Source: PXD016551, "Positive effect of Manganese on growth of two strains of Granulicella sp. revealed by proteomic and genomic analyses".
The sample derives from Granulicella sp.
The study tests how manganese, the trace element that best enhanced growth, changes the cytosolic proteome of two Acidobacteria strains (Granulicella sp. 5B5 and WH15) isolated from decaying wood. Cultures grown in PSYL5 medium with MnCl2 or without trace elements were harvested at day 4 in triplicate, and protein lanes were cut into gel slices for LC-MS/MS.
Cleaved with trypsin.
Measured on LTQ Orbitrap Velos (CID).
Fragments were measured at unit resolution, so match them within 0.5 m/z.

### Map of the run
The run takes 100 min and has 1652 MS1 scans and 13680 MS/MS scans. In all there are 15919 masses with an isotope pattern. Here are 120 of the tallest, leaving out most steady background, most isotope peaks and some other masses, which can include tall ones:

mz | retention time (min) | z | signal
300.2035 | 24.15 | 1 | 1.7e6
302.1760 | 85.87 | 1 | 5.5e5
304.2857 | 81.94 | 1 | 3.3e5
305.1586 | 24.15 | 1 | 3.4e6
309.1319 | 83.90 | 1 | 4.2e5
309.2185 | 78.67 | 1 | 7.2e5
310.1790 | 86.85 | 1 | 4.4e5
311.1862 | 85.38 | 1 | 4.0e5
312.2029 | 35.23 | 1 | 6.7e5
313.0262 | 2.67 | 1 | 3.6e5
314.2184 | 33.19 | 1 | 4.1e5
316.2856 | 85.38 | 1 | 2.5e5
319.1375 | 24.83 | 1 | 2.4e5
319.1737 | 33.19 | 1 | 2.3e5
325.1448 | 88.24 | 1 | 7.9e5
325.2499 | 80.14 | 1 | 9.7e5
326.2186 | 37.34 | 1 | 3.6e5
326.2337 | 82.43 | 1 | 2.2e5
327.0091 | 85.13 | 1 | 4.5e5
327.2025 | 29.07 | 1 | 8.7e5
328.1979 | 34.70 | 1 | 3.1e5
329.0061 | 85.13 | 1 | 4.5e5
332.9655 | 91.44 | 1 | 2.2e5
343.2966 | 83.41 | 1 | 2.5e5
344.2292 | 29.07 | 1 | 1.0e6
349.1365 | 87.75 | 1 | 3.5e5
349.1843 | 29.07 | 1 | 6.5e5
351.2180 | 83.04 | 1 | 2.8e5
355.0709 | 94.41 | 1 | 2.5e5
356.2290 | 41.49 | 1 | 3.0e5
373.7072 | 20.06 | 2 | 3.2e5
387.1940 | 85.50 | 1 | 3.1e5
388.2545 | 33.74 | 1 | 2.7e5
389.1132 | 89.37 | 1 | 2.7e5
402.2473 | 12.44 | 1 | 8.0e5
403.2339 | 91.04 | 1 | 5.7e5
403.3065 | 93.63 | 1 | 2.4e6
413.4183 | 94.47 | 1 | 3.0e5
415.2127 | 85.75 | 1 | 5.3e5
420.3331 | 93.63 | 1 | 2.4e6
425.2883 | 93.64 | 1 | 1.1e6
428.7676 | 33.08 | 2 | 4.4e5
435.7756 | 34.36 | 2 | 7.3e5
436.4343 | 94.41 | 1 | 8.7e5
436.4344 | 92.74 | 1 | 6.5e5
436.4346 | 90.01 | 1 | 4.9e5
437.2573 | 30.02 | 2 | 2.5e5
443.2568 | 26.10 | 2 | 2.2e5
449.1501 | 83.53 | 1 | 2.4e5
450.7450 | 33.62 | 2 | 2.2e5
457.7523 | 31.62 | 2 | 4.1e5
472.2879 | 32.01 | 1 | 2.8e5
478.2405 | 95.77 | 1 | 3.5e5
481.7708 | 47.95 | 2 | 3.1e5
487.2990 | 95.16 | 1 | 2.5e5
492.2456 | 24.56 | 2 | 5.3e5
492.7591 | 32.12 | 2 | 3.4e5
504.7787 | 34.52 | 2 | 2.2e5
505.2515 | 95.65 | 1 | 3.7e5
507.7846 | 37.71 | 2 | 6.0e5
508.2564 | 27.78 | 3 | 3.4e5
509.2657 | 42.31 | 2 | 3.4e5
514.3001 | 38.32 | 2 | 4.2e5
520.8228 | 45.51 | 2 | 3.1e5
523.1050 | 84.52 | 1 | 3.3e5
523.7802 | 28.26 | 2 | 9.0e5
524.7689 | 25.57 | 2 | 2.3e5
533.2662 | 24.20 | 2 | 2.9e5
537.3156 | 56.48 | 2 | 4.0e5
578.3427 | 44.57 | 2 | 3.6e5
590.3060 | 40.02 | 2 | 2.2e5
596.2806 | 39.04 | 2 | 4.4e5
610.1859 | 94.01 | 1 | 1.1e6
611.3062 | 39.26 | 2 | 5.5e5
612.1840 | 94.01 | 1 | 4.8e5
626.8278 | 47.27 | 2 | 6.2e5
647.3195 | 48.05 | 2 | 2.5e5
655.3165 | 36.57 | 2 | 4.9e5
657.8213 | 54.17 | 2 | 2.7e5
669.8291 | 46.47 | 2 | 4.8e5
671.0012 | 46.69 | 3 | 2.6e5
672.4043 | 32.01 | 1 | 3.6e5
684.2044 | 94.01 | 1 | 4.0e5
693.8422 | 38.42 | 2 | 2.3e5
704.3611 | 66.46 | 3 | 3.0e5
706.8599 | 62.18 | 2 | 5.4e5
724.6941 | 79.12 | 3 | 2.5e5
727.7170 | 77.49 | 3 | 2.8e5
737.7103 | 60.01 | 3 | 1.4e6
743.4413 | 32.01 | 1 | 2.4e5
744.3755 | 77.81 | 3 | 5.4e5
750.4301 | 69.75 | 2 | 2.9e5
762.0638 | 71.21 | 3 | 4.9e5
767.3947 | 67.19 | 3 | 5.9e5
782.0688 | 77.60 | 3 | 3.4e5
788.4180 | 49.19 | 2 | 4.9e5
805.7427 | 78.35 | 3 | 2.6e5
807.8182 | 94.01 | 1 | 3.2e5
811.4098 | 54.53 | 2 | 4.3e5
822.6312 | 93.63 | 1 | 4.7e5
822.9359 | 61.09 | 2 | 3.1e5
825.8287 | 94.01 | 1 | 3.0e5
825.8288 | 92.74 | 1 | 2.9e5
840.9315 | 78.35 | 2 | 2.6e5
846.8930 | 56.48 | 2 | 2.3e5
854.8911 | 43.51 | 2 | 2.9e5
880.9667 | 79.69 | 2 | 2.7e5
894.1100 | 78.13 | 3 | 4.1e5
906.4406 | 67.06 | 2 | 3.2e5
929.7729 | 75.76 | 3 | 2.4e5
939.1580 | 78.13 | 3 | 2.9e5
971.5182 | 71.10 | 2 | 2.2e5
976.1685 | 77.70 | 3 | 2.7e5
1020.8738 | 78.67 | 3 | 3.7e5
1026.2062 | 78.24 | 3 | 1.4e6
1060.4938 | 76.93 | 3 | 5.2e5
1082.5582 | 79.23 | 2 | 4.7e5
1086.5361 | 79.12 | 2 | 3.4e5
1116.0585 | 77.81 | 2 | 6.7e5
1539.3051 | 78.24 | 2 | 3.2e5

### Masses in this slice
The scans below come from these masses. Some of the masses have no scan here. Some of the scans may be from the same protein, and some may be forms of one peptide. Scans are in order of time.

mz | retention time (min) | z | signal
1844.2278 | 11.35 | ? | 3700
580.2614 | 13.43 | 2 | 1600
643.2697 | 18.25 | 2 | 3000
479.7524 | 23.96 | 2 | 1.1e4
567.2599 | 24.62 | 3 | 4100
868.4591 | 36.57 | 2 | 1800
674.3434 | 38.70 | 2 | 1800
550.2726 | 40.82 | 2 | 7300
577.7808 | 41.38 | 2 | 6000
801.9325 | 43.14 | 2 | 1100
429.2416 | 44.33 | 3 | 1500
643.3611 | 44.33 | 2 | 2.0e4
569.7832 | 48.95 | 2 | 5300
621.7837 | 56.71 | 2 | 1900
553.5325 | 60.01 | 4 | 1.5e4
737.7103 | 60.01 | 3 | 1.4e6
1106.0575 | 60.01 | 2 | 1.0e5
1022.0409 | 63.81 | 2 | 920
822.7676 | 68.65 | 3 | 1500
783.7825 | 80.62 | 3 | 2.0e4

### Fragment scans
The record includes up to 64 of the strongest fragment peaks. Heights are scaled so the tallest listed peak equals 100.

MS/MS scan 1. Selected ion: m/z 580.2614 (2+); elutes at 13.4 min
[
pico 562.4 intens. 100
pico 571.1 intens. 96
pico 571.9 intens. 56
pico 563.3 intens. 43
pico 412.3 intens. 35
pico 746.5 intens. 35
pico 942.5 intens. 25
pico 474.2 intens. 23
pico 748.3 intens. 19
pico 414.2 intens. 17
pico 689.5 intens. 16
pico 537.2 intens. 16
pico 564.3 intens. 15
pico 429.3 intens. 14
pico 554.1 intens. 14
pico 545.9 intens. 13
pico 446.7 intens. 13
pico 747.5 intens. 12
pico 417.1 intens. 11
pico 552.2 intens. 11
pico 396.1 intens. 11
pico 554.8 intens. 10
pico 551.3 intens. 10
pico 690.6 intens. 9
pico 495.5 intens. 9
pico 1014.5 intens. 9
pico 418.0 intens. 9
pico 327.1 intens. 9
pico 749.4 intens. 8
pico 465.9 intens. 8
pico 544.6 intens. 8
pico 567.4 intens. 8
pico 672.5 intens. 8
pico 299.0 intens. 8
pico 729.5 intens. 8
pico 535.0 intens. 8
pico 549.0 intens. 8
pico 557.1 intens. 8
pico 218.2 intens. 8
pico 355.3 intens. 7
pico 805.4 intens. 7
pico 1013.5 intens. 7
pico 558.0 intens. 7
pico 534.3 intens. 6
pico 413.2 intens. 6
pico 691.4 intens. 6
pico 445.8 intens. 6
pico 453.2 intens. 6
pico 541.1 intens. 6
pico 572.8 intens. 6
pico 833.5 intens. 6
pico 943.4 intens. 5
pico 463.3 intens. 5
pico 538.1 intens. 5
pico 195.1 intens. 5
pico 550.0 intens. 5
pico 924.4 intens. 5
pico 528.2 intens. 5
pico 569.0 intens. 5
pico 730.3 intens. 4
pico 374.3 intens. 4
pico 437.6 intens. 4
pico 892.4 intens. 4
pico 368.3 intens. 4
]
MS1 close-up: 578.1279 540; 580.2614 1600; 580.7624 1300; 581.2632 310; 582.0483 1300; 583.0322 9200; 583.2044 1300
Potential peptides:
1) (pyro)-QTGGSGNYGHAK [high]
From: a variant or close relative of Elongation factor G (fusA, A0A7W7ZAA4, Granulicella aggregans)
Peak identities:
  195.1 b2-H2O
  218.2 y2
  327.1 b4
  355.3 y3
  396.1 b5-H2O
  412.3 y4
  413.2 y4 isotope
  414.2 b5
  445.8 y9++
  453.2 b6-H2O
  474.2 y10++
  567.4 b7-H2O
  571.1 parent-H2O++
  689.5 y6
  690.6 y6 isotope
  729.5 y7-NH3
  746.5 y7
  747.5 y7 isotope
  748.3 b8
  749.4 b8 isotope
  805.4 b9
  833.5 y8
  924.4 b10-H2O
  942.5 b10
  943.4 b10 isotope
  1013.5 b11

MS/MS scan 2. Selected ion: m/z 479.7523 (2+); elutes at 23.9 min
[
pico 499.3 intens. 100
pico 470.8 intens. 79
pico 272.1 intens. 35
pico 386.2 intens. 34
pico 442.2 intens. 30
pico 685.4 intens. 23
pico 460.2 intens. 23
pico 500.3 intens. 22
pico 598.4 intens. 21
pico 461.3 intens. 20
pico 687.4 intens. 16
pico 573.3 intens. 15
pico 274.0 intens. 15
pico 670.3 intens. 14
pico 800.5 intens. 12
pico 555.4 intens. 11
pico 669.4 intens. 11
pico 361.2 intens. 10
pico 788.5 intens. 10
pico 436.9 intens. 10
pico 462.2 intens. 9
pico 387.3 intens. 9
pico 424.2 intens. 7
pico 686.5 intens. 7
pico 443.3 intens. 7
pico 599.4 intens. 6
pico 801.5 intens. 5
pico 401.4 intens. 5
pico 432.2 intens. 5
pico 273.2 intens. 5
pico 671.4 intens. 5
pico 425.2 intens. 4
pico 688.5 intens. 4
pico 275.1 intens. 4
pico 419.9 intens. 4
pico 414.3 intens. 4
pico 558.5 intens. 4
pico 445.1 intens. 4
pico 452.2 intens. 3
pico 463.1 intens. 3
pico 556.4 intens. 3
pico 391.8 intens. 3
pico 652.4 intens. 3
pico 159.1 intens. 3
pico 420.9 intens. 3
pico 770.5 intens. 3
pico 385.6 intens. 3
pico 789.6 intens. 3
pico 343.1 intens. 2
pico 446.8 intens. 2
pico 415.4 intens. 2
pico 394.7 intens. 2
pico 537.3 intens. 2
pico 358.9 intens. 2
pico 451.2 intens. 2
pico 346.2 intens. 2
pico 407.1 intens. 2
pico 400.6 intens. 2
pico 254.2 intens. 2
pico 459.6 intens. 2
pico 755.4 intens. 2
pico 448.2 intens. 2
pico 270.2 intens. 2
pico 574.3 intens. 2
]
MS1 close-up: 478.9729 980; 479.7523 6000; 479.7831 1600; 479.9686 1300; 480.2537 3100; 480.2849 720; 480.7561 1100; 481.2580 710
Potential peptides:
1) TGDSVLNPR [high]
From: Elongation factor G (fusA, A0A7W7ZAA4, Granulicella aggregans)
Peak identities:
  159.1 b2
  254.2 y2-H2O
  272.1 y2
  274.0 b3
  343.1 b4-H2O
  361.2 b4
  386.2 y3
  387.3 y3 isotope
  432.2 a5
  442.2 b5-H2O
  443.3 b5-H2O isotope
  460.2 b5
  470.8 parent-H2O++
  499.3 y4
  500.3 y4 isotope
  555.4 b6-H2O
  556.4 b6-H2O isotope
  573.3 b6
  574.3 b6 isotope
  598.4 y5
  599.4 y5 isotope
  669.4 b7-H2O
  670.3 b7-NH3
  671.4 b7-NH3 isotope
  685.4 y6
  686.5 y6 isotope
  687.4 b7
  688.5 b7 isotope
  800.5 y7
  801.5 y7 isotope

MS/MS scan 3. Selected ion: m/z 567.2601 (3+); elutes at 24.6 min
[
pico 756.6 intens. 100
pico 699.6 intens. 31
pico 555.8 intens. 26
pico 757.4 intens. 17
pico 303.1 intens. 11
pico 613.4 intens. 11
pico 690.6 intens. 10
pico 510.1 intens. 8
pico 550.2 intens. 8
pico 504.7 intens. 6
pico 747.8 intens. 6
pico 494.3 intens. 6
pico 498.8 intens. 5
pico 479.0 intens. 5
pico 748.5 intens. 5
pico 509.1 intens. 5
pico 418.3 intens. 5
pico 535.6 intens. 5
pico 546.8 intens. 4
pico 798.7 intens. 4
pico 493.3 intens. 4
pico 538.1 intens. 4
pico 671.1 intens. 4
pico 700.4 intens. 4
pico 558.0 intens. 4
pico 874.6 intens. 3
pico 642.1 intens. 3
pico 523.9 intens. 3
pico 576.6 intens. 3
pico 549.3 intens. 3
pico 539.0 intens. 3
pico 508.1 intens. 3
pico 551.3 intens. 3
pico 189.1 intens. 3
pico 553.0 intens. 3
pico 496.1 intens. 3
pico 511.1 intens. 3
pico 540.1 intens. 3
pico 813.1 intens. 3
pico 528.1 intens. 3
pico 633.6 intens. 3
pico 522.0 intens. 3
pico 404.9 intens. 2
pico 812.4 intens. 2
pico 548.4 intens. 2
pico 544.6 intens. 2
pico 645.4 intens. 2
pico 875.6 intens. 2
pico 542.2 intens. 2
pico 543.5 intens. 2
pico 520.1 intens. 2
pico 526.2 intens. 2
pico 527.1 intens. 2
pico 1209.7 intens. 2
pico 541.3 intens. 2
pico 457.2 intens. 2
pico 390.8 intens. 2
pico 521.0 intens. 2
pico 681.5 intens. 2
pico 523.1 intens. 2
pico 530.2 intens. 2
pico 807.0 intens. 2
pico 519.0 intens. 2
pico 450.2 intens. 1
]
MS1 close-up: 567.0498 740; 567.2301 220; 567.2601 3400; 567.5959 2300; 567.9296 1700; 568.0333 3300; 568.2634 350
Potential peptides:
1) STNGDTHLGGDNLDQR [high]
From: Chaperone protein DnaK (dnaK, A0A7W7ZFR0, Granulicella aggregans)
Peak identities:
  189.1 b2
  303.1 y2 or b3
  418.3 y3
  494.3 y9++
  613.4 y11++
  645.4 y5
  671.1 y12++
  690.6 y13-H2O++ or b14-H2O++
  699.6 y13++ or b14++
  756.6 y14++
  874.6 y8
  875.6 y8 isotope

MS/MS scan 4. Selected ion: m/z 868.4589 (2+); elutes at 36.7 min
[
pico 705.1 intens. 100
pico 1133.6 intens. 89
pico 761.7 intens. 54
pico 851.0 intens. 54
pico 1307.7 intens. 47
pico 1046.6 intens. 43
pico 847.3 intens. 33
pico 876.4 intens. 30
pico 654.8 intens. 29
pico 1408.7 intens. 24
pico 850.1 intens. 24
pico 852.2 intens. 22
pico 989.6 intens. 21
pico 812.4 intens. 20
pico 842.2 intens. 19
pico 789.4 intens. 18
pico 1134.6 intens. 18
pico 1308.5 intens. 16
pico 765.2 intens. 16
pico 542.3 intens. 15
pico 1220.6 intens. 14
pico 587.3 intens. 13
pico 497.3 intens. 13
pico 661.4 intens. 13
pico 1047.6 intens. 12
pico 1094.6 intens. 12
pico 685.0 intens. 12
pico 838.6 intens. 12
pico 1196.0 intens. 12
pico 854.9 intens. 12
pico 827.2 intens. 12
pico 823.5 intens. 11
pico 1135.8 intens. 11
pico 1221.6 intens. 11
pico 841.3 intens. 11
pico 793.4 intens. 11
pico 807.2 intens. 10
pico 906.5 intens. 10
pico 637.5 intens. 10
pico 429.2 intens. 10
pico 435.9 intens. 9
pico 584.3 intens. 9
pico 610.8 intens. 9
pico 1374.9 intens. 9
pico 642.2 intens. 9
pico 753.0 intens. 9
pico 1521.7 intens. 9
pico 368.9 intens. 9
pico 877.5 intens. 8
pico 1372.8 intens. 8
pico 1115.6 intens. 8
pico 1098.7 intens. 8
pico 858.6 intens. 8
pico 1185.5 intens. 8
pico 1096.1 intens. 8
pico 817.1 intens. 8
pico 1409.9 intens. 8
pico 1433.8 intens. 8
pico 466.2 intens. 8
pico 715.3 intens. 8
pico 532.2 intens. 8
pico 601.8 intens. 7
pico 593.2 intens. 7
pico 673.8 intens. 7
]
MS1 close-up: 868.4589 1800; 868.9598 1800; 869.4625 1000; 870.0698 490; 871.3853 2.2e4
Potential peptides:
1) ITITSSSGLSKEEVER [high]
From: a variant or close relative of Chaperone protein DnaK (dnaK, A0A7W7ZFR0, Granulicella aggregans)
Peak identities:
  429.2 b4
  532.2 y4
  601.8 y11-H2O++
  610.8 y11++
  661.4 y5
  705.1 y13++
  761.7 y14++
  789.4 y6
  876.4 y7
  877.5 y7 isotope
  989.6 y8
  1046.6 y9
  1047.6 y9 isotope
  1115.6 y10-H2O
  1133.6 y10
  1134.6 y10 isotope
  1220.6 y11
  1221.6 y11 isotope
  1307.7 y12
  1308.5 y12 isotope
  1408.7 y13
  1409.9 y13 isotope
  1521.7 y14

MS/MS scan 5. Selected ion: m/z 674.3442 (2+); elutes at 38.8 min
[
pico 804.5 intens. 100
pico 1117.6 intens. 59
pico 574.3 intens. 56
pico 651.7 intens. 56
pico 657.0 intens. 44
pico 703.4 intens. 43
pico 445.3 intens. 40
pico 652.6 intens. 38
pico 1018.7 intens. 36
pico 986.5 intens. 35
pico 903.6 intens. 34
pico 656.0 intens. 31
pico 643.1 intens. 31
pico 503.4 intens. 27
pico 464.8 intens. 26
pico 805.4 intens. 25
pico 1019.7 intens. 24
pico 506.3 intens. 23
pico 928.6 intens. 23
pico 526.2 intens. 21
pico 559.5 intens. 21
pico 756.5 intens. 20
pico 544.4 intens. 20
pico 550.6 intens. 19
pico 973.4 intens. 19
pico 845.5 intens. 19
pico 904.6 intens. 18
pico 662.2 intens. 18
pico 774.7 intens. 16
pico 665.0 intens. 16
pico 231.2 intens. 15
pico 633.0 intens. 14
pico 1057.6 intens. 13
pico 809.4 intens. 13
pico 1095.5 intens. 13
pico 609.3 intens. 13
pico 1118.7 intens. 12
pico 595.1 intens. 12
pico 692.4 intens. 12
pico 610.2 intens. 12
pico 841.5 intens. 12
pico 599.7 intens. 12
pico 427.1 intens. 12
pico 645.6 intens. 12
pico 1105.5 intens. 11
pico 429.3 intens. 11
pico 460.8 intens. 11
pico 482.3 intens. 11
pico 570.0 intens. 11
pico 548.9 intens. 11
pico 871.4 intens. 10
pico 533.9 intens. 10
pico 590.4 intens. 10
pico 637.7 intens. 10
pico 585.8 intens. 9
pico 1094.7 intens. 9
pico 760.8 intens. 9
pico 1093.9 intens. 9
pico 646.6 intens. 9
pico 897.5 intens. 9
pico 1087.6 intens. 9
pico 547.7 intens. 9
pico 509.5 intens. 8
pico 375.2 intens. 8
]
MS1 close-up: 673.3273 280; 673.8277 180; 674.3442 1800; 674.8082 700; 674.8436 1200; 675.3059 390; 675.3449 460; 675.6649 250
Potential peptides:
1) TEVDVTEAQLSR [high]
From: Soluble pyridine nucleotide transhydrogenase (HDF16_003075, A0A7W7ZFH2, Granulicella aggregans)
Peak identities:
  231.2 b2
  375.2 y3
  427.1 b4-H2O
  445.3 b4
  503.4 y4
  526.2 b5-H2O
  544.4 b5
  559.5 y10++
  574.3 y5
  645.6 b6
  703.4 y6
  804.5 y7
  805.4 y7 isotope
  845.5 b8
  903.6 y8
  904.6 y8 isotope
  973.4 b9
  1018.7 y9
  1019.7 y9 isotope
  1117.6 y10
  1118.7 y10 isotope

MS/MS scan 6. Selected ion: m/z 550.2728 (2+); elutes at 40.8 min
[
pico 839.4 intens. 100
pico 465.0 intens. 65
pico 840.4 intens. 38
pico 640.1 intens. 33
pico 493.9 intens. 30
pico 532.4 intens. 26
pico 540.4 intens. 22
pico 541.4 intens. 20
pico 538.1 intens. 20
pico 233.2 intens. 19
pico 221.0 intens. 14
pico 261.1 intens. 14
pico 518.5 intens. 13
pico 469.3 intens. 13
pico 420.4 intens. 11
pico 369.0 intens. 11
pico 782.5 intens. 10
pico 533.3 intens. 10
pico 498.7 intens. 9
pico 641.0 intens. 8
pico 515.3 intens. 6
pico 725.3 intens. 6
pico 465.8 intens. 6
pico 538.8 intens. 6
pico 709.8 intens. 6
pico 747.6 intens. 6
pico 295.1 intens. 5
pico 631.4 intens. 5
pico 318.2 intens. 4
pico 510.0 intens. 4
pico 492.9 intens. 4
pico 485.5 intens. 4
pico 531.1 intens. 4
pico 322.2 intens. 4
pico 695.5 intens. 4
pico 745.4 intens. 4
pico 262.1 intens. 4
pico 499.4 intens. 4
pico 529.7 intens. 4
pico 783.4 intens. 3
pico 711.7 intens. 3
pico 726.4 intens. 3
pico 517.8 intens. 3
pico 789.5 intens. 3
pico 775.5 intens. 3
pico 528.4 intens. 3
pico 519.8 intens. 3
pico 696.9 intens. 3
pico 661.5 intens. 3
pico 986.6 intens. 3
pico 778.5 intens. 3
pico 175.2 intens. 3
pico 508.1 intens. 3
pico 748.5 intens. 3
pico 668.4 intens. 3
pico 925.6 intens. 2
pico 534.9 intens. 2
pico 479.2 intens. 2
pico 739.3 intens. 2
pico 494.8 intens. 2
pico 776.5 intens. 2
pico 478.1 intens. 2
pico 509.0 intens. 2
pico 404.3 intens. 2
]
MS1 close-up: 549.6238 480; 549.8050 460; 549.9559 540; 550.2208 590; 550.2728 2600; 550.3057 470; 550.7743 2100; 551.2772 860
Potential peptides:
1) LFGGGQAFM(ox)R [high]
From: Chromosome partition protein Smc (smc, A0A7W7ZFD5, Granulicella aggregans)
Peak identities:
  175.2 y1
  233.2 a2
  261.1 b2
  318.2 b3
  322.2 y2
  420.4 y8++
  469.3 y3
  493.9 y9++
  532.4 a6
  540.4 y4
  631.4 b7
  668.4 y5
  725.3 y6
  726.4 y6 isotope
  778.5 b8
  782.5 y7
  783.4 y7 isotope
  839.4 y8
  840.4 y8 isotope
  925.6 b9
  986.6 y9

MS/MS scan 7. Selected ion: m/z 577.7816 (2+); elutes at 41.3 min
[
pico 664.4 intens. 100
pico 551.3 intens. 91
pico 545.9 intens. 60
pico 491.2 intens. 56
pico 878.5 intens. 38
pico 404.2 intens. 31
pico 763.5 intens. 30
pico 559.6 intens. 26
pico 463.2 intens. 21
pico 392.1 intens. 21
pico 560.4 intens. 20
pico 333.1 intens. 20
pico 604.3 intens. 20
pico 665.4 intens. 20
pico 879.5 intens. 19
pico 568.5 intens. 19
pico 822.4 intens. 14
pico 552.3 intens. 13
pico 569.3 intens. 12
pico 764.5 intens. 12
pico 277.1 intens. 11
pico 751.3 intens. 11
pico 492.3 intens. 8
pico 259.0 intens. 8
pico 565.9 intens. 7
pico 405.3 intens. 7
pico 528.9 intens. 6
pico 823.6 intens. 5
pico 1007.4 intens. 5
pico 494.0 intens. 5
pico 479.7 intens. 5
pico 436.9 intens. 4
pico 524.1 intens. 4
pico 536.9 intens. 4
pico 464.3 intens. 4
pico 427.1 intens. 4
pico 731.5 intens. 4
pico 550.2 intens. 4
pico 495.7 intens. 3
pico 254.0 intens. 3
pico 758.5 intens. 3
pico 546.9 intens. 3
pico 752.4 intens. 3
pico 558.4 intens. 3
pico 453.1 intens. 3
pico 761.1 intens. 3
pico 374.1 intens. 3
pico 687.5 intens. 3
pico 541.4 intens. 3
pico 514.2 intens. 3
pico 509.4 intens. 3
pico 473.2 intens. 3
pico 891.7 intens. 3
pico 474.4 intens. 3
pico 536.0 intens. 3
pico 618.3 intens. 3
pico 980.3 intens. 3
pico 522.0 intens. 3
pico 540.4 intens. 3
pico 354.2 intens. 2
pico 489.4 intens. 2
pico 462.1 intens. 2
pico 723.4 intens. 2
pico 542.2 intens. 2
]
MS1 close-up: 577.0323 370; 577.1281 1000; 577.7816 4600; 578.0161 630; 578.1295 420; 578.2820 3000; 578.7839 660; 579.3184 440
Potential peptides:
1) M(ox)EDVIFAGTR [high]
From: Chromosome partition protein Smc (smc, A0A7W7ZFD5, Granulicella aggregans)
Peak identities:
  277.1 b2
  333.1 y3
  374.1 b3-H2O
  392.1 b3
  404.2 y4
  405.3 y4 isotope
  463.2 a4
  473.2 b4-H2O
  491.2 b4
  492.3 b4 isotope
  551.3 y5
  552.3 y5 isotope
  604.3 b5
  664.4 y6
  665.4 y6 isotope
  751.3 b6
  752.4 b6 isotope
  763.5 y7
  764.5 y7 isotope
  822.4 b7
  878.5 y8

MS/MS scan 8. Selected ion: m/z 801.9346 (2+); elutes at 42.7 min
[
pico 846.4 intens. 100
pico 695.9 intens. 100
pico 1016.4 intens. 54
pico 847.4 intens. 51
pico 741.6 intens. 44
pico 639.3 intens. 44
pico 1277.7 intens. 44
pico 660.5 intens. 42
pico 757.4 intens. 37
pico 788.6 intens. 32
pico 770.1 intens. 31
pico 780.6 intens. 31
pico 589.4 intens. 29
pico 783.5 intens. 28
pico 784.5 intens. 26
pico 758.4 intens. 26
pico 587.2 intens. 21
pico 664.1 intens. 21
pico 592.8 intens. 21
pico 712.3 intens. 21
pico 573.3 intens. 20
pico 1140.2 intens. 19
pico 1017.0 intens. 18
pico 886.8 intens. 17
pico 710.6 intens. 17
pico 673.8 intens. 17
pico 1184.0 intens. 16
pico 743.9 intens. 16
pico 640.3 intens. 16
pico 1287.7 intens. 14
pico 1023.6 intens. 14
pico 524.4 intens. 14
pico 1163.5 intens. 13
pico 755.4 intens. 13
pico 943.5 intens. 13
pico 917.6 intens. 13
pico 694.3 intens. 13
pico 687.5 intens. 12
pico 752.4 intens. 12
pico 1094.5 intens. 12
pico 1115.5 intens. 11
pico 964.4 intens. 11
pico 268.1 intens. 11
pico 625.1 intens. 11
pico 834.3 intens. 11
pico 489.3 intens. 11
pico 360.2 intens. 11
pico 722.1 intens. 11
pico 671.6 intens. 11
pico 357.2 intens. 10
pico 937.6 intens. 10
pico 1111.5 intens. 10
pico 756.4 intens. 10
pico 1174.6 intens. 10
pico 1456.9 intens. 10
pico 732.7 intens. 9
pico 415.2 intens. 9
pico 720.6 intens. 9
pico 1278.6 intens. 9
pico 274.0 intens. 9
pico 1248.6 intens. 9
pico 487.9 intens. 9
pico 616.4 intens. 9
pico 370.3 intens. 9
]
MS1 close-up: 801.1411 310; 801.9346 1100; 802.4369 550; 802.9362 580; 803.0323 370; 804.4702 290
Potential peptides:
1) IVINM(ox)GLGEATQNVK [high]
From: Large ribosomal subunit protein uL5 (rplE, A0A7W7ZAA2, Granulicella aggregans)
Peak identities:
  360.2 y3
  587.2 b5
  589.4 y5
  616.4 a6
  639.3 y12++
  660.5 y6
  695.9 y13++
  757.4 b7
  846.4 y8
  847.4 y8 isotope
  943.5 b9
  1016.4 y10
  1115.5 b11
  1163.5 y11
  1277.7 y12
  1278.6 y12 isotope
  1456.9 b14

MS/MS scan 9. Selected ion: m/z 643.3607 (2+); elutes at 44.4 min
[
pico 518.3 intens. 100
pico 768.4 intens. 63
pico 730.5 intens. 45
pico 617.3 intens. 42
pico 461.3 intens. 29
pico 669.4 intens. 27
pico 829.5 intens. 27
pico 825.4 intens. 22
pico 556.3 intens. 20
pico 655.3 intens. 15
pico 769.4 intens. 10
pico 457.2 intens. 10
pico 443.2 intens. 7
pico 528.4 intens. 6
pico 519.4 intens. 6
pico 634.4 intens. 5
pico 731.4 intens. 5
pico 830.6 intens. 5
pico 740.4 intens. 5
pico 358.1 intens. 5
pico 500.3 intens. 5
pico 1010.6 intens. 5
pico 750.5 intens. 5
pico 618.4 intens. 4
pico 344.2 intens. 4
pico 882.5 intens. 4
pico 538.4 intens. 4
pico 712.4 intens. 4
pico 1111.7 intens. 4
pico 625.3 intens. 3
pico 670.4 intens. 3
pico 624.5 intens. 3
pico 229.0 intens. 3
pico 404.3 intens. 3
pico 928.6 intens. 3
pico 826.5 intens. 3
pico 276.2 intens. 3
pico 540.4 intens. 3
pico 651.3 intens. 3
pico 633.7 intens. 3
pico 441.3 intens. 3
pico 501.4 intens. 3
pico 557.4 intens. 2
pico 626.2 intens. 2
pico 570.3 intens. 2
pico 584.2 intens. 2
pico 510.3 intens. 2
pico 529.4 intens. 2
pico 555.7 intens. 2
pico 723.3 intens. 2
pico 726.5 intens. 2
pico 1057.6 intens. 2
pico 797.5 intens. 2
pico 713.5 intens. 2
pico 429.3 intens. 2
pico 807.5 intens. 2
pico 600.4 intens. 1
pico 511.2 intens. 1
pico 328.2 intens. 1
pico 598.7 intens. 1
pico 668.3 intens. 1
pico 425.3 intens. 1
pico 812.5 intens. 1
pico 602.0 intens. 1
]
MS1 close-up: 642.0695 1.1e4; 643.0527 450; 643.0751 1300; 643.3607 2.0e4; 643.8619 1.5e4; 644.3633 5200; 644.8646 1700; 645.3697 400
Potential peptides:
1) IDEVVLVGGQTR [high]
From: Chaperone protein DnaK (dnaK, A0A7W7ZFR0, Granulicella aggregans)
Peak identities:
  229.0 b2
  276.2 y2
  358.1 b3
  404.3 y3
  443.2 y4-H2O
  457.2 b4
  461.3 y4
  500.3 y5-H2O
  518.3 y5
  519.4 y5 isotope
  528.4 a5
  538.4 b5-H2O
  556.3 b5
  557.4 b5 isotope
  617.3 y6
  618.4 y6 isotope
  634.4 parent-H2O++
  651.3 b6-H2O
  669.4 b6
  670.4 b6 isotope
  712.4 y7-H2O
  713.5 y7-H2O isotope
  730.5 y7
  731.4 y7 isotope
  740.4 a7
  750.5 b7-H2O
  768.4 b7
  769.4 b7 isotope
  807.5 b8-H2O
  825.4 b8
  826.5 b8 isotope
  829.5 y8
  830.6 y8 isotope
  882.5 b9
  928.6 y9
  1010.6 b10
  1111.7 b11

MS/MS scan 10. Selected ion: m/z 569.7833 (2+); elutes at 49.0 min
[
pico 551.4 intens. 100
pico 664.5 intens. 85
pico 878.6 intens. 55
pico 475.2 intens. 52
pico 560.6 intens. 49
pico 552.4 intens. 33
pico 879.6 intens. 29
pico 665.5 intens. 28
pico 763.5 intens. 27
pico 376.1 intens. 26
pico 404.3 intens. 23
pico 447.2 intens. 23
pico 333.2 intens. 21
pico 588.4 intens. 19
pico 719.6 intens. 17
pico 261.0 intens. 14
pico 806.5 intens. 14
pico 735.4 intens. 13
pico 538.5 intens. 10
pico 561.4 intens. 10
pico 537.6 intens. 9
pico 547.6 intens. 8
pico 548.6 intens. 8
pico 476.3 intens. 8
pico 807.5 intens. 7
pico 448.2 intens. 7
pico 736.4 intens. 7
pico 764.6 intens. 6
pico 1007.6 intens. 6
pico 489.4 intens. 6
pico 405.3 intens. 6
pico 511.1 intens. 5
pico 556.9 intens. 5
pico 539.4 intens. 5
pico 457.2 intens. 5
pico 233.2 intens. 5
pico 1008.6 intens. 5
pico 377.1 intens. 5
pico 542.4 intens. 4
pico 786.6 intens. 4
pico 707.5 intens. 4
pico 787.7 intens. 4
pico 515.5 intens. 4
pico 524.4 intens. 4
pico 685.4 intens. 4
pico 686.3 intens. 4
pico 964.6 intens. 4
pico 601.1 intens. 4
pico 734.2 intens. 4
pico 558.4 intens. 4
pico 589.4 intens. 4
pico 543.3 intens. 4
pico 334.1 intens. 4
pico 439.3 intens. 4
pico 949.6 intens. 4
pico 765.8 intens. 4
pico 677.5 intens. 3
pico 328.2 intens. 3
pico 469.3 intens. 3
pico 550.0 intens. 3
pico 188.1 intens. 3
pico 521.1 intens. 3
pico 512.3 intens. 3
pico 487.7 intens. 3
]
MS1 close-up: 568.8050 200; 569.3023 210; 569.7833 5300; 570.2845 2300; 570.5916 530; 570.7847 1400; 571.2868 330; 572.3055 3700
Against scan 7, the neutral mass is about 16.00 Da lighter. Shared peaks include scan 7's y3, y4, y5, y6, y7 and y8. Shifted by that mass: scan 7's b2 to 261.0, b3 to 376.1, b4 to 475.2, b5 to 588.4, b6 to 735.4.
Potential peptides:
1) MEDVIFAGTR [high]
From: Chromosome partition protein Smc (smc, A0A7W7ZFD5, Granulicella aggregans)
Peak identities:
  233.2 a2
  261.0 b2
  333.2 y3
  376.1 b3
  377.1 b3 isotope
  404.3 y4
  405.3 y4 isotope
  447.2 a4
  457.2 b4-H2O
  475.2 b4
  476.3 b4 isotope
  551.4 y5
  552.4 y5 isotope
  560.6 parent-H2O++
  588.4 b5
  589.4 b5 isotope
  664.5 y6
  665.5 y6 isotope
  735.4 b6
  736.4 b6 isotope
  763.5 y7
  764.6 y7 isotope
  806.5 b7
  807.5 b7 isotope
  878.6 y8
  879.6 y8 isotope
  964.6 b9
  1007.6 y9
  1008.6 y9 isotope

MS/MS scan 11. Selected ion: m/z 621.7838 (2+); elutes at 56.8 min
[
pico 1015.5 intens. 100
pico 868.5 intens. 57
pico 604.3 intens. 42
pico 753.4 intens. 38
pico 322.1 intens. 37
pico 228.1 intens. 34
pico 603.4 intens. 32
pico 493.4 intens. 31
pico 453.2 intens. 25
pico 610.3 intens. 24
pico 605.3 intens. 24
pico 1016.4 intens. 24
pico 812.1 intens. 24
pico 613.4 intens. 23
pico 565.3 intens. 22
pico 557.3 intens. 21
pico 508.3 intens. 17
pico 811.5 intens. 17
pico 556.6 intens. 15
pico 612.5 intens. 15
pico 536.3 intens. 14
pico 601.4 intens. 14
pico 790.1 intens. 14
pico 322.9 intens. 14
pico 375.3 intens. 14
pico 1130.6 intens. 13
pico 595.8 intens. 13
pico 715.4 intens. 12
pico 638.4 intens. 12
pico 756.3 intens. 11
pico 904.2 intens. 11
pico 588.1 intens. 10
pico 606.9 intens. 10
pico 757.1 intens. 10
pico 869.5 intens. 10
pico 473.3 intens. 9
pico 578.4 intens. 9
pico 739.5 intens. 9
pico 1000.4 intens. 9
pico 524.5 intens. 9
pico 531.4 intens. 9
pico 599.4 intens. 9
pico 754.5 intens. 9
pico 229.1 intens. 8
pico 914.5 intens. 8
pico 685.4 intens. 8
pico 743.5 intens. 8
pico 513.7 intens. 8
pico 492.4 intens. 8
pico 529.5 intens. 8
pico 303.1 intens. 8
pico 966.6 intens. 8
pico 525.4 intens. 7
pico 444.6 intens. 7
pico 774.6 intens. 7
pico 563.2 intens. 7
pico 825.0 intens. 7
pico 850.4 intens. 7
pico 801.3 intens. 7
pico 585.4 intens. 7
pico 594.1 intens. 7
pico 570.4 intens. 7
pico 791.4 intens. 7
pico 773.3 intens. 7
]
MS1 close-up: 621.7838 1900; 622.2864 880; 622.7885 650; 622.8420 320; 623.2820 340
Potential peptides:
1) INFDDNAMFR [high]
From: Succinate--CoA ligase [ADP-forming] subunit beta (sucC, A0A7W8E4U5, Granulicella aggregans)
Peak identities:
  228.1 b2
  322.1 y2
  375.3 b3
  453.2 y3
  473.3 b4-NH3
  508.3 y8++
  524.5 y4
  565.3 y9++
  638.4 y5
  753.4 y6
  754.5 y6 isotope
  773.3 b7-NH3
  850.4 y7-H2O
  868.5 y7
  869.5 y7 isotope
  1015.5 y8
  1016.4 y8 isotope

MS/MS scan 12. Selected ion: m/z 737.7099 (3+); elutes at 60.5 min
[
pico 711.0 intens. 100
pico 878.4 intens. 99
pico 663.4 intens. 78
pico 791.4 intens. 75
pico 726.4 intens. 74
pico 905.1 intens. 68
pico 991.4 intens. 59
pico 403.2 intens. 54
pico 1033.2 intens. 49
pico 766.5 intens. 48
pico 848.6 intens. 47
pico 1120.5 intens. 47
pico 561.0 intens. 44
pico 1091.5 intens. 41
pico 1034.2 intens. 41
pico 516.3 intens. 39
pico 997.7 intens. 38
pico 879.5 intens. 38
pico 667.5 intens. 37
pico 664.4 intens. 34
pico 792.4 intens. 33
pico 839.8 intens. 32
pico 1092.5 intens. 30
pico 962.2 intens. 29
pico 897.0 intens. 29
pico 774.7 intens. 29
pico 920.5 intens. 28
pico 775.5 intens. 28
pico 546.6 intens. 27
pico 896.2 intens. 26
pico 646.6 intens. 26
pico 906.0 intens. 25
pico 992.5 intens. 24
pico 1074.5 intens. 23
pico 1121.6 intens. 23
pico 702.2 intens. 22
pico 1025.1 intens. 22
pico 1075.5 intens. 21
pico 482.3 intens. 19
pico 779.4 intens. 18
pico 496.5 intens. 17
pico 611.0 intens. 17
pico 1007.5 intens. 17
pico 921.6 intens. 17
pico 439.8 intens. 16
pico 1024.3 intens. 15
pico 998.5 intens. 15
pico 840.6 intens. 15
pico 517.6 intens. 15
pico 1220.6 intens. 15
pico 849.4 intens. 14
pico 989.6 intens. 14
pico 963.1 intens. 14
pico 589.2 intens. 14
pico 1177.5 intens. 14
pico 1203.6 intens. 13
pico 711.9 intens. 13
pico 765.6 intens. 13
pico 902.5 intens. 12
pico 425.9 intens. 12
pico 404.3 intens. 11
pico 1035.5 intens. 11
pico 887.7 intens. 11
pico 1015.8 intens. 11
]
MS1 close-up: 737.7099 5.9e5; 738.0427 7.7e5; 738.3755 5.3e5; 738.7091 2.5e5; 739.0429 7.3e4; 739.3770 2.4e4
Potential peptides:
1) LGEHNIDVLEGNEQFINAAK [high]
From: Trypsin (P00761, Sus scrofa), a common contaminant
Peak identities:
  403.2 y4
  404.3 y4 isotope
  439.8 b8++
  496.5 b9++
  516.3 y5
  546.6 y10++
  561.0 b10++
  589.2 b11++
  611.0 y11++
  646.6 b12++
  663.4 y6
  667.5 y12++
  711.0 b13++
  774.7 y14++ or b14++
  779.4 b7
  791.4 y7
  792.4 y7 isotope
  848.6 b15++
  878.4 b8
  879.5 b8 isotope
  905.1 b16++
  920.5 y8
  921.6 y8 isotope
  962.2 b17++
  991.4 b9
  992.5 b9 isotope
  997.7 b18++
  1033.2 b19++
  1074.5 y10-NH3
  1091.5 y10
  1092.5 y10 isotope
  1120.5 b10
  1121.6 b10 isotope
  1177.5 b11
  1220.6 y11

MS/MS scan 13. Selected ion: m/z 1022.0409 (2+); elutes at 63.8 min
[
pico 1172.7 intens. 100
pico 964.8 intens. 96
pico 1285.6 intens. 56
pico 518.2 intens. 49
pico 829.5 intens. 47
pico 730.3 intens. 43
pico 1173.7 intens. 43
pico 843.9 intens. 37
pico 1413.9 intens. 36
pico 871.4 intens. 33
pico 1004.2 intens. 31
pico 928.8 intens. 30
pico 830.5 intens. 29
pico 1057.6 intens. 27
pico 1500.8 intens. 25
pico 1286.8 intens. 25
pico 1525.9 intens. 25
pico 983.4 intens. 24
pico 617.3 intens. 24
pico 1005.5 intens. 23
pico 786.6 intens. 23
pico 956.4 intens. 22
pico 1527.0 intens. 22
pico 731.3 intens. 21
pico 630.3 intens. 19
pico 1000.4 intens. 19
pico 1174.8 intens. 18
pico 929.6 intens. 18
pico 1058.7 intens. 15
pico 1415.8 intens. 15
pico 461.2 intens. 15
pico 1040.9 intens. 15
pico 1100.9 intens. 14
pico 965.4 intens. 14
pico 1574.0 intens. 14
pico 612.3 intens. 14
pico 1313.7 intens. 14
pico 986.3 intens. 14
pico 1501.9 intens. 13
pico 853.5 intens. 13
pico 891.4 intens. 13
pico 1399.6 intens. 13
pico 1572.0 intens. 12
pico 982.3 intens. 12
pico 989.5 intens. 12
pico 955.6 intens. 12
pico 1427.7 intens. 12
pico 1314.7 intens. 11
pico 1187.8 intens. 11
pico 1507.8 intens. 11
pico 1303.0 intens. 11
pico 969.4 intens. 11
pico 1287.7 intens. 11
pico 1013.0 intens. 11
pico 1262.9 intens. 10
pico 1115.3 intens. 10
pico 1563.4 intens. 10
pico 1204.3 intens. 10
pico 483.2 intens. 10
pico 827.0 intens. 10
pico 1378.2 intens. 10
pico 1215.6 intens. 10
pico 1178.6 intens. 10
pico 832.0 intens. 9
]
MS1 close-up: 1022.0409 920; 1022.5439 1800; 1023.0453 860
Compared with scan 9, this peptide measures about 757.36 Da heavier. Recurring here: scan 9's y4, y5, y6, y7 and y8. Moved by the same mass: that scan's b2 to 986.3 (b10 here), b5 to 1313.7 (b13 here), b7 to 1525.9 (b15 here).
Potential peptides:
1) DAGIDASKIDEVVLVGGQTR [high]
From: Chaperone protein DnaK (dnaK, A0A7W7ZFR0, Granulicella aggregans)
Peak identities:
  461.2 y4
  518.2 y5
  612.3 b7-H2O
  617.3 y6
  630.3 b7
  730.3 y7
  731.3 y7 isotope
  786.6 y15++
  829.5 y8
  830.5 y8 isotope
  843.9 y16++
  853.5 b9-H2O
  871.4 b9
  964.8 y19++
  969.4 b10-NH3
  986.3 b10
  1013.0 parent-H2O++
  1057.6 y10
  1058.7 y10 isotope
  1172.7 y11
  1173.7 y11 isotope
  1285.6 y12
  1286.8 y12 isotope
  1313.7 b13
  1314.7 b13 isotope
  1413.9 y13
  1500.8 y14
  1501.9 y14 isotope
  1507.8 b15-H2O
  1525.9 b15
  1527.0 b15 isotope
  1572.0 y15

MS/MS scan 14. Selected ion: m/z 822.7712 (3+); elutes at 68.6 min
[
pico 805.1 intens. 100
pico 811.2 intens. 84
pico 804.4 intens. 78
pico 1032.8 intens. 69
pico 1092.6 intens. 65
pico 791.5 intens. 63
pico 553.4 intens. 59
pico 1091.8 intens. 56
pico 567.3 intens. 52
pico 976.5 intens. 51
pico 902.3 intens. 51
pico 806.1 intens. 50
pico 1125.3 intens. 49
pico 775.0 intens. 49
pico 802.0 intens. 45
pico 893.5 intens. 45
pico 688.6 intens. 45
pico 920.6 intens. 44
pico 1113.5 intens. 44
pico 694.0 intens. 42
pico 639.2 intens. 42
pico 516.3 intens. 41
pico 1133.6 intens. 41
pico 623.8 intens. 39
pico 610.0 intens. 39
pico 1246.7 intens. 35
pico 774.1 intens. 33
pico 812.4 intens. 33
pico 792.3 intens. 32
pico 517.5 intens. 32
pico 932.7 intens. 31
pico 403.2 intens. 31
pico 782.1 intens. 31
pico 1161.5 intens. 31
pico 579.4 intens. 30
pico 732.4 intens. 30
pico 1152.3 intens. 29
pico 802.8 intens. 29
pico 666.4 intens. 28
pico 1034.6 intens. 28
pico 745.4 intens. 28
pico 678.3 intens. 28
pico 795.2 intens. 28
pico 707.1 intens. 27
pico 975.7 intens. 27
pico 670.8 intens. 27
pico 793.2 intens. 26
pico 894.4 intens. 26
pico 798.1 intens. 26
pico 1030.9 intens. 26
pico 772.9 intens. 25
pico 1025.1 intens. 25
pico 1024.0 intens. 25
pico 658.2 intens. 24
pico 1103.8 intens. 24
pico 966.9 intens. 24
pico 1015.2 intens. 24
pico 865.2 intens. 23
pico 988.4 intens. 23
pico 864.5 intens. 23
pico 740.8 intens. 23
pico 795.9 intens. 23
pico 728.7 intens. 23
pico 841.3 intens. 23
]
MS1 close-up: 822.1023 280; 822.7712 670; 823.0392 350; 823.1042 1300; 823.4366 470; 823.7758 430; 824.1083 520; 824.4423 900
Against scan 12, this peptide measures about 255.18 Da heavier. The peaks in common include that scan's y4, y5, y7, y8 and y10. Shifted by that mass, divided by the ion's charge: that scan's b8 to 1133.6 (b10 here), b8++ to 567.3 (b10++ here), b9 to 1246.7 (b11 here), b9++ to 623.8 (b11++ here), b10++ to 688.6 (b12++ here).
Potential peptides:
1) VRLGEHNIDVLEGNEQFINAAK [fairly high]
From: Trypsin (P00761, Sus scrofa), a common contaminant
Peak identities:
  403.2 y4
  516.3 y5
  567.3 b10++
  623.8 b11++
  688.6 b12++
  774.1 b14++
  791.5 y7
  792.3 y7 isotope
  902.3 b16++
  920.6 y8
  1032.8 b18++
  1034.6 y9 or b9
  1091.8 y10
  1125.3 b20++
  1133.6 b10
  1246.7 b11

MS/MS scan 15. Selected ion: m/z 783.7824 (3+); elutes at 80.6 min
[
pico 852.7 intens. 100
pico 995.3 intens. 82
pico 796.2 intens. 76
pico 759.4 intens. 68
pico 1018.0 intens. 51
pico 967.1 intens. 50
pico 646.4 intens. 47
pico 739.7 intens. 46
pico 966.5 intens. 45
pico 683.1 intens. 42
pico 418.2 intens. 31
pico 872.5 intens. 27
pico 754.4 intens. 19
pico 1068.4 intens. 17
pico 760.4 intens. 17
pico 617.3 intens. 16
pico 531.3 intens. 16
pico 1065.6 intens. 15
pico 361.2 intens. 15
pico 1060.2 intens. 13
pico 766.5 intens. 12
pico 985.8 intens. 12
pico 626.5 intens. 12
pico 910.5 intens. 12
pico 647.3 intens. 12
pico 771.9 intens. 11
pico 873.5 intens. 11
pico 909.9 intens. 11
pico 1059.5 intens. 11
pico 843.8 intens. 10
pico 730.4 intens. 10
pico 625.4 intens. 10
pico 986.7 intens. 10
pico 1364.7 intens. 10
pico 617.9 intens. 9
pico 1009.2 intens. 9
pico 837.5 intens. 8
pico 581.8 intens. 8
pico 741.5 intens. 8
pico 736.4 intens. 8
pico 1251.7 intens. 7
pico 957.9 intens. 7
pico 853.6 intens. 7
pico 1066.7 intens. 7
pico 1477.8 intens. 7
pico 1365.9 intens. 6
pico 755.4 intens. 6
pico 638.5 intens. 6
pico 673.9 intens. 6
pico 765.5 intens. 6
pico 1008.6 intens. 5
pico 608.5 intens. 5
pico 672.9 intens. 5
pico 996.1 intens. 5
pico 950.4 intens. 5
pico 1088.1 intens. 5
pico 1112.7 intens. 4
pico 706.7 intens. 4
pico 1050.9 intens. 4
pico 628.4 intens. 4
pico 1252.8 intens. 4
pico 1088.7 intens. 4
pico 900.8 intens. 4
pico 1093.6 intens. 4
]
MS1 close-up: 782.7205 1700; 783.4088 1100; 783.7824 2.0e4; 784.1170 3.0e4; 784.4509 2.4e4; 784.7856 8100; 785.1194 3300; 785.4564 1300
Potential peptides:
1) FHGDPDKILQ(deam)VLINLLSNAIK [low]
From: histidine kinase (HDF16_005016, A0A7W7ZI04, Granulicella aggregans), if the peptide is right
Peak identities:
  418.2 b11+++
  617.3 b11-H2O++
  626.5 b11++
  628.4 y6-NH3
  683.1 b12++
  730.4 b13-H2O++
  739.7 b13++
  741.5 y7-NH3
  796.2 b14++
  872.5 y8
  873.5 y8 isotope
  909.9 b16++
  910.5 b8
  985.8 y9
  1251.7 b11
  1252.8 b11 isotope
  1364.7 b12
  1365.9 b12 isotope
  1477.8 b13

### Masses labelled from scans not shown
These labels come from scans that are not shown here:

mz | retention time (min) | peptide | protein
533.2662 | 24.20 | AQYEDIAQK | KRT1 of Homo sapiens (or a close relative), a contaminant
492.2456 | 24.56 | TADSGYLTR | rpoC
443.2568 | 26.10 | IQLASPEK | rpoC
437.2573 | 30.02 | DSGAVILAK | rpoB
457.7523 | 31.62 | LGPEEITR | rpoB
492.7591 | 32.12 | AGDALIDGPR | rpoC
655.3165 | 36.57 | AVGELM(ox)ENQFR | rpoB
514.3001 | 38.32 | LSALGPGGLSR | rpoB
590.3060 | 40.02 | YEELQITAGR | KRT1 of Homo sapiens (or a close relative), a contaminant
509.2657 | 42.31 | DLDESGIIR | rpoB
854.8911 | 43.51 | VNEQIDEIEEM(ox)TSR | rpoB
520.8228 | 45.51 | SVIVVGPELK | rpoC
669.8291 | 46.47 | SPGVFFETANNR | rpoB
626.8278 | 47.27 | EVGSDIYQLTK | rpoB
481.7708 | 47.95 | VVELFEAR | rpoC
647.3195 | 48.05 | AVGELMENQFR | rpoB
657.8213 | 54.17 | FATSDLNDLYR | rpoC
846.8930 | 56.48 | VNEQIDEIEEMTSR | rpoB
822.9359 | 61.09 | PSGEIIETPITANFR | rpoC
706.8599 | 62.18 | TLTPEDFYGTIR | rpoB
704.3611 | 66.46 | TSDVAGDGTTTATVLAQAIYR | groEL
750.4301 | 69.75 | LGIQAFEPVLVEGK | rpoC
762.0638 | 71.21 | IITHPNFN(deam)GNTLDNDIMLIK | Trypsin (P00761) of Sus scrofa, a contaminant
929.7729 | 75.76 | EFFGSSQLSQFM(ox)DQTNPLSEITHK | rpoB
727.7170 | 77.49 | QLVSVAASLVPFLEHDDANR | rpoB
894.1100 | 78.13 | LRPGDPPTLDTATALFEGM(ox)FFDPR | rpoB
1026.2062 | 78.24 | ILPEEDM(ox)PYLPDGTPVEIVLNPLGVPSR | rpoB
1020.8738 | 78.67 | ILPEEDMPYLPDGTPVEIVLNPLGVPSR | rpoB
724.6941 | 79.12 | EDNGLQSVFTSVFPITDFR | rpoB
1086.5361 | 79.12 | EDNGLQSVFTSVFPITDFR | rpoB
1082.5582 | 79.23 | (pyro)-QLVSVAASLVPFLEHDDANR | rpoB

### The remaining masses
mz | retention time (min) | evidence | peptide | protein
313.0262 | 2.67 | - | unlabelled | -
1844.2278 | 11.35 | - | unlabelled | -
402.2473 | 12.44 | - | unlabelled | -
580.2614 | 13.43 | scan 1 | (pyro)-QTGGSGNYGHAK | a variant or close relative of fusA
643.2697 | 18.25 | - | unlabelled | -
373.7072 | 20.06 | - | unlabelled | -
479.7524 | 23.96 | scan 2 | TGDSVLNPR | fusA
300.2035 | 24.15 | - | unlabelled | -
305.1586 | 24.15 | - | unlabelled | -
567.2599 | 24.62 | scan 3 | STNGDTHLGGDNLDQR | dnaK
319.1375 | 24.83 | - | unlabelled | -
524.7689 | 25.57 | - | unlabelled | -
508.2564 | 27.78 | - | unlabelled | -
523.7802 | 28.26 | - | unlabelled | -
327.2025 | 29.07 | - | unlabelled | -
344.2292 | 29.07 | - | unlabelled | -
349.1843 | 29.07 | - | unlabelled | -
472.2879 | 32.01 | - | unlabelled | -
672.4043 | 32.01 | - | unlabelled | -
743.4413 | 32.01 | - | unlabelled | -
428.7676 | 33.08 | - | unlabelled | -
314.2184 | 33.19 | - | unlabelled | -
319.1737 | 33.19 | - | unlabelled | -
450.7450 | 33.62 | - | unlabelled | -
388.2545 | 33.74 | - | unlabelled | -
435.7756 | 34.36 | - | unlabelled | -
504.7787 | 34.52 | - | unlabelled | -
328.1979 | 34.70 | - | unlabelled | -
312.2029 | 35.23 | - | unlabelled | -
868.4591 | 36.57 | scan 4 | ITITSSSGLSKEEVER | a variant or close relative of dnaK
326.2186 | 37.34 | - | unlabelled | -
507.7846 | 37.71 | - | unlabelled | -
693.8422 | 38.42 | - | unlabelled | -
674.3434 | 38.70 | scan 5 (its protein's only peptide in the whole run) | TEVDVTEAQLSR | Soluble pyridine nucleotide transhydrogenase (A0A7W7ZFH2) (rests on one peptide)
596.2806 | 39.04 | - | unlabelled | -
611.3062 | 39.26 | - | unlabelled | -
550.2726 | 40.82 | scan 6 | LFGGGQAFM(ox)R | smc
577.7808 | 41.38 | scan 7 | M(ox)EDVIFAGTR | smc
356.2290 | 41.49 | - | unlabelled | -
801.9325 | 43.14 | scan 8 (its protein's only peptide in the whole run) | IVINM(ox)GLGEATQNVK | rplE (rests on one peptide)
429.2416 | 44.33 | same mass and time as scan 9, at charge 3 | IDEVVLVGGQTR | dnaK
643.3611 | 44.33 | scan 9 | IDEVVLVGGQTR | dnaK
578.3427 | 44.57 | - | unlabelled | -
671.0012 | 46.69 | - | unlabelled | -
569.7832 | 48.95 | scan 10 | MEDVIFAGTR | smc
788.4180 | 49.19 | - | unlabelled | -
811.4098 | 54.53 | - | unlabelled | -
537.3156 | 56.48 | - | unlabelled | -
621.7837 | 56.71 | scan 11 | INFDDNAMFR | sucC
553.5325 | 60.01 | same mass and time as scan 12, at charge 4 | LGEHNIDVLEGNEQFINAAK | Trypsin (P00761) of Sus scrofa, a contaminant
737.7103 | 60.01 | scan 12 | LGEHNIDVLEGNEQFINAAK | Trypsin (P00761) of Sus scrofa, a contaminant
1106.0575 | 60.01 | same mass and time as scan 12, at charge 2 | LGEHNIDVLEGNEQFINAAK | Trypsin (P00761) of Sus scrofa, a contaminant
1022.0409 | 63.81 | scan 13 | DAGIDASKIDEVVLVGGQTR | dnaK
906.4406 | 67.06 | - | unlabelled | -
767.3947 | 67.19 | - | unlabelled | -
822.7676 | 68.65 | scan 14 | VRLGEHNIDVLEGNEQFINAAK | Trypsin (P00761) of Sus scrofa, a contaminant
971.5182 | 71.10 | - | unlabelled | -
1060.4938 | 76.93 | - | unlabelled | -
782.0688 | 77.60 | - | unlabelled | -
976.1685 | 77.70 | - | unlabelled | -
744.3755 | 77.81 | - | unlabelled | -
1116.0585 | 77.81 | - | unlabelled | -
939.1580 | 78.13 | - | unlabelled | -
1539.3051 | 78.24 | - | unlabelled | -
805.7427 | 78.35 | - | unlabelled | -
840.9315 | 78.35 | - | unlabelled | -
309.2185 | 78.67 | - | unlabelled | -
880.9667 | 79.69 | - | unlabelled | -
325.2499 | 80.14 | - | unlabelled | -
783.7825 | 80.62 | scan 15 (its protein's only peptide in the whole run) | FHGDPDKILQ(deam)VLINLLSNAIK (only a guess) | histidine kinase (A0A7W7ZI04), if the peptide is right (rests on one peptide)
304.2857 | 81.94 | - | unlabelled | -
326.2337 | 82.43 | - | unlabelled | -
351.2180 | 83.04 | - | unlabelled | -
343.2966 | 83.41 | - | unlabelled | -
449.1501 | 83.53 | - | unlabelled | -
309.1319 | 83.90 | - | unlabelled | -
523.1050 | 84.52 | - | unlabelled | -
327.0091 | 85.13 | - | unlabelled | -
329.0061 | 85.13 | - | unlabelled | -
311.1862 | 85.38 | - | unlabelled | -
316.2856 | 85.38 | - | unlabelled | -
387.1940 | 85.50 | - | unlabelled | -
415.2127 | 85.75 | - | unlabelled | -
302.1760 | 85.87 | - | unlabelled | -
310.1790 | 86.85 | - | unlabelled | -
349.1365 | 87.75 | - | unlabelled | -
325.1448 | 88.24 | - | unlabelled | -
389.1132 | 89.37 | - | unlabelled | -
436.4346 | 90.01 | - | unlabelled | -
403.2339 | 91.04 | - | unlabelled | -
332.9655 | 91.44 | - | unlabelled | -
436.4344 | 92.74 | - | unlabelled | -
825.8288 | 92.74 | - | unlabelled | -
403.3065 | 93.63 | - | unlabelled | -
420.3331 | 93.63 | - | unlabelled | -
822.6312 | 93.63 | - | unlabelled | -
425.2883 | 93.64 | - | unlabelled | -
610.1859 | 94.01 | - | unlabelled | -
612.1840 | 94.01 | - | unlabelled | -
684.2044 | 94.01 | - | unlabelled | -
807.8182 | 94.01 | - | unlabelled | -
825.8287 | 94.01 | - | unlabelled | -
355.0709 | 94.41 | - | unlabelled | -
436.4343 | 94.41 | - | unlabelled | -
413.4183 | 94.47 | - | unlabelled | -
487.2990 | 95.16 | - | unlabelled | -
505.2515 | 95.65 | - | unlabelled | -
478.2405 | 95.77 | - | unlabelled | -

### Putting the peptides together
- Scans 1 and 2: 2 peptides of Elongation factor G (fusA, A0A7W7ZAA4, Granulicella aggregans) or of its close relatives.
- Scans 3, 4, 9 and 13: 4 peptides of Chaperone protein DnaK (dnaK, A0A7W7ZFR0, Granulicella aggregans) or of its close relatives.
- Scans 6, 7 and 10: 2 peptides of Chromosome partition protein Smc (smc, A0A7W7ZFD5, Granulicella aggregans). These scans cover residues 63-72 and 1144-1153 of its 1285 residues.
- Scans 12 and 14: 2 peptides of Trypsin (P00761, Sus scrofa), a common contaminant. These scans cover residues 56-77 of its 231 residues.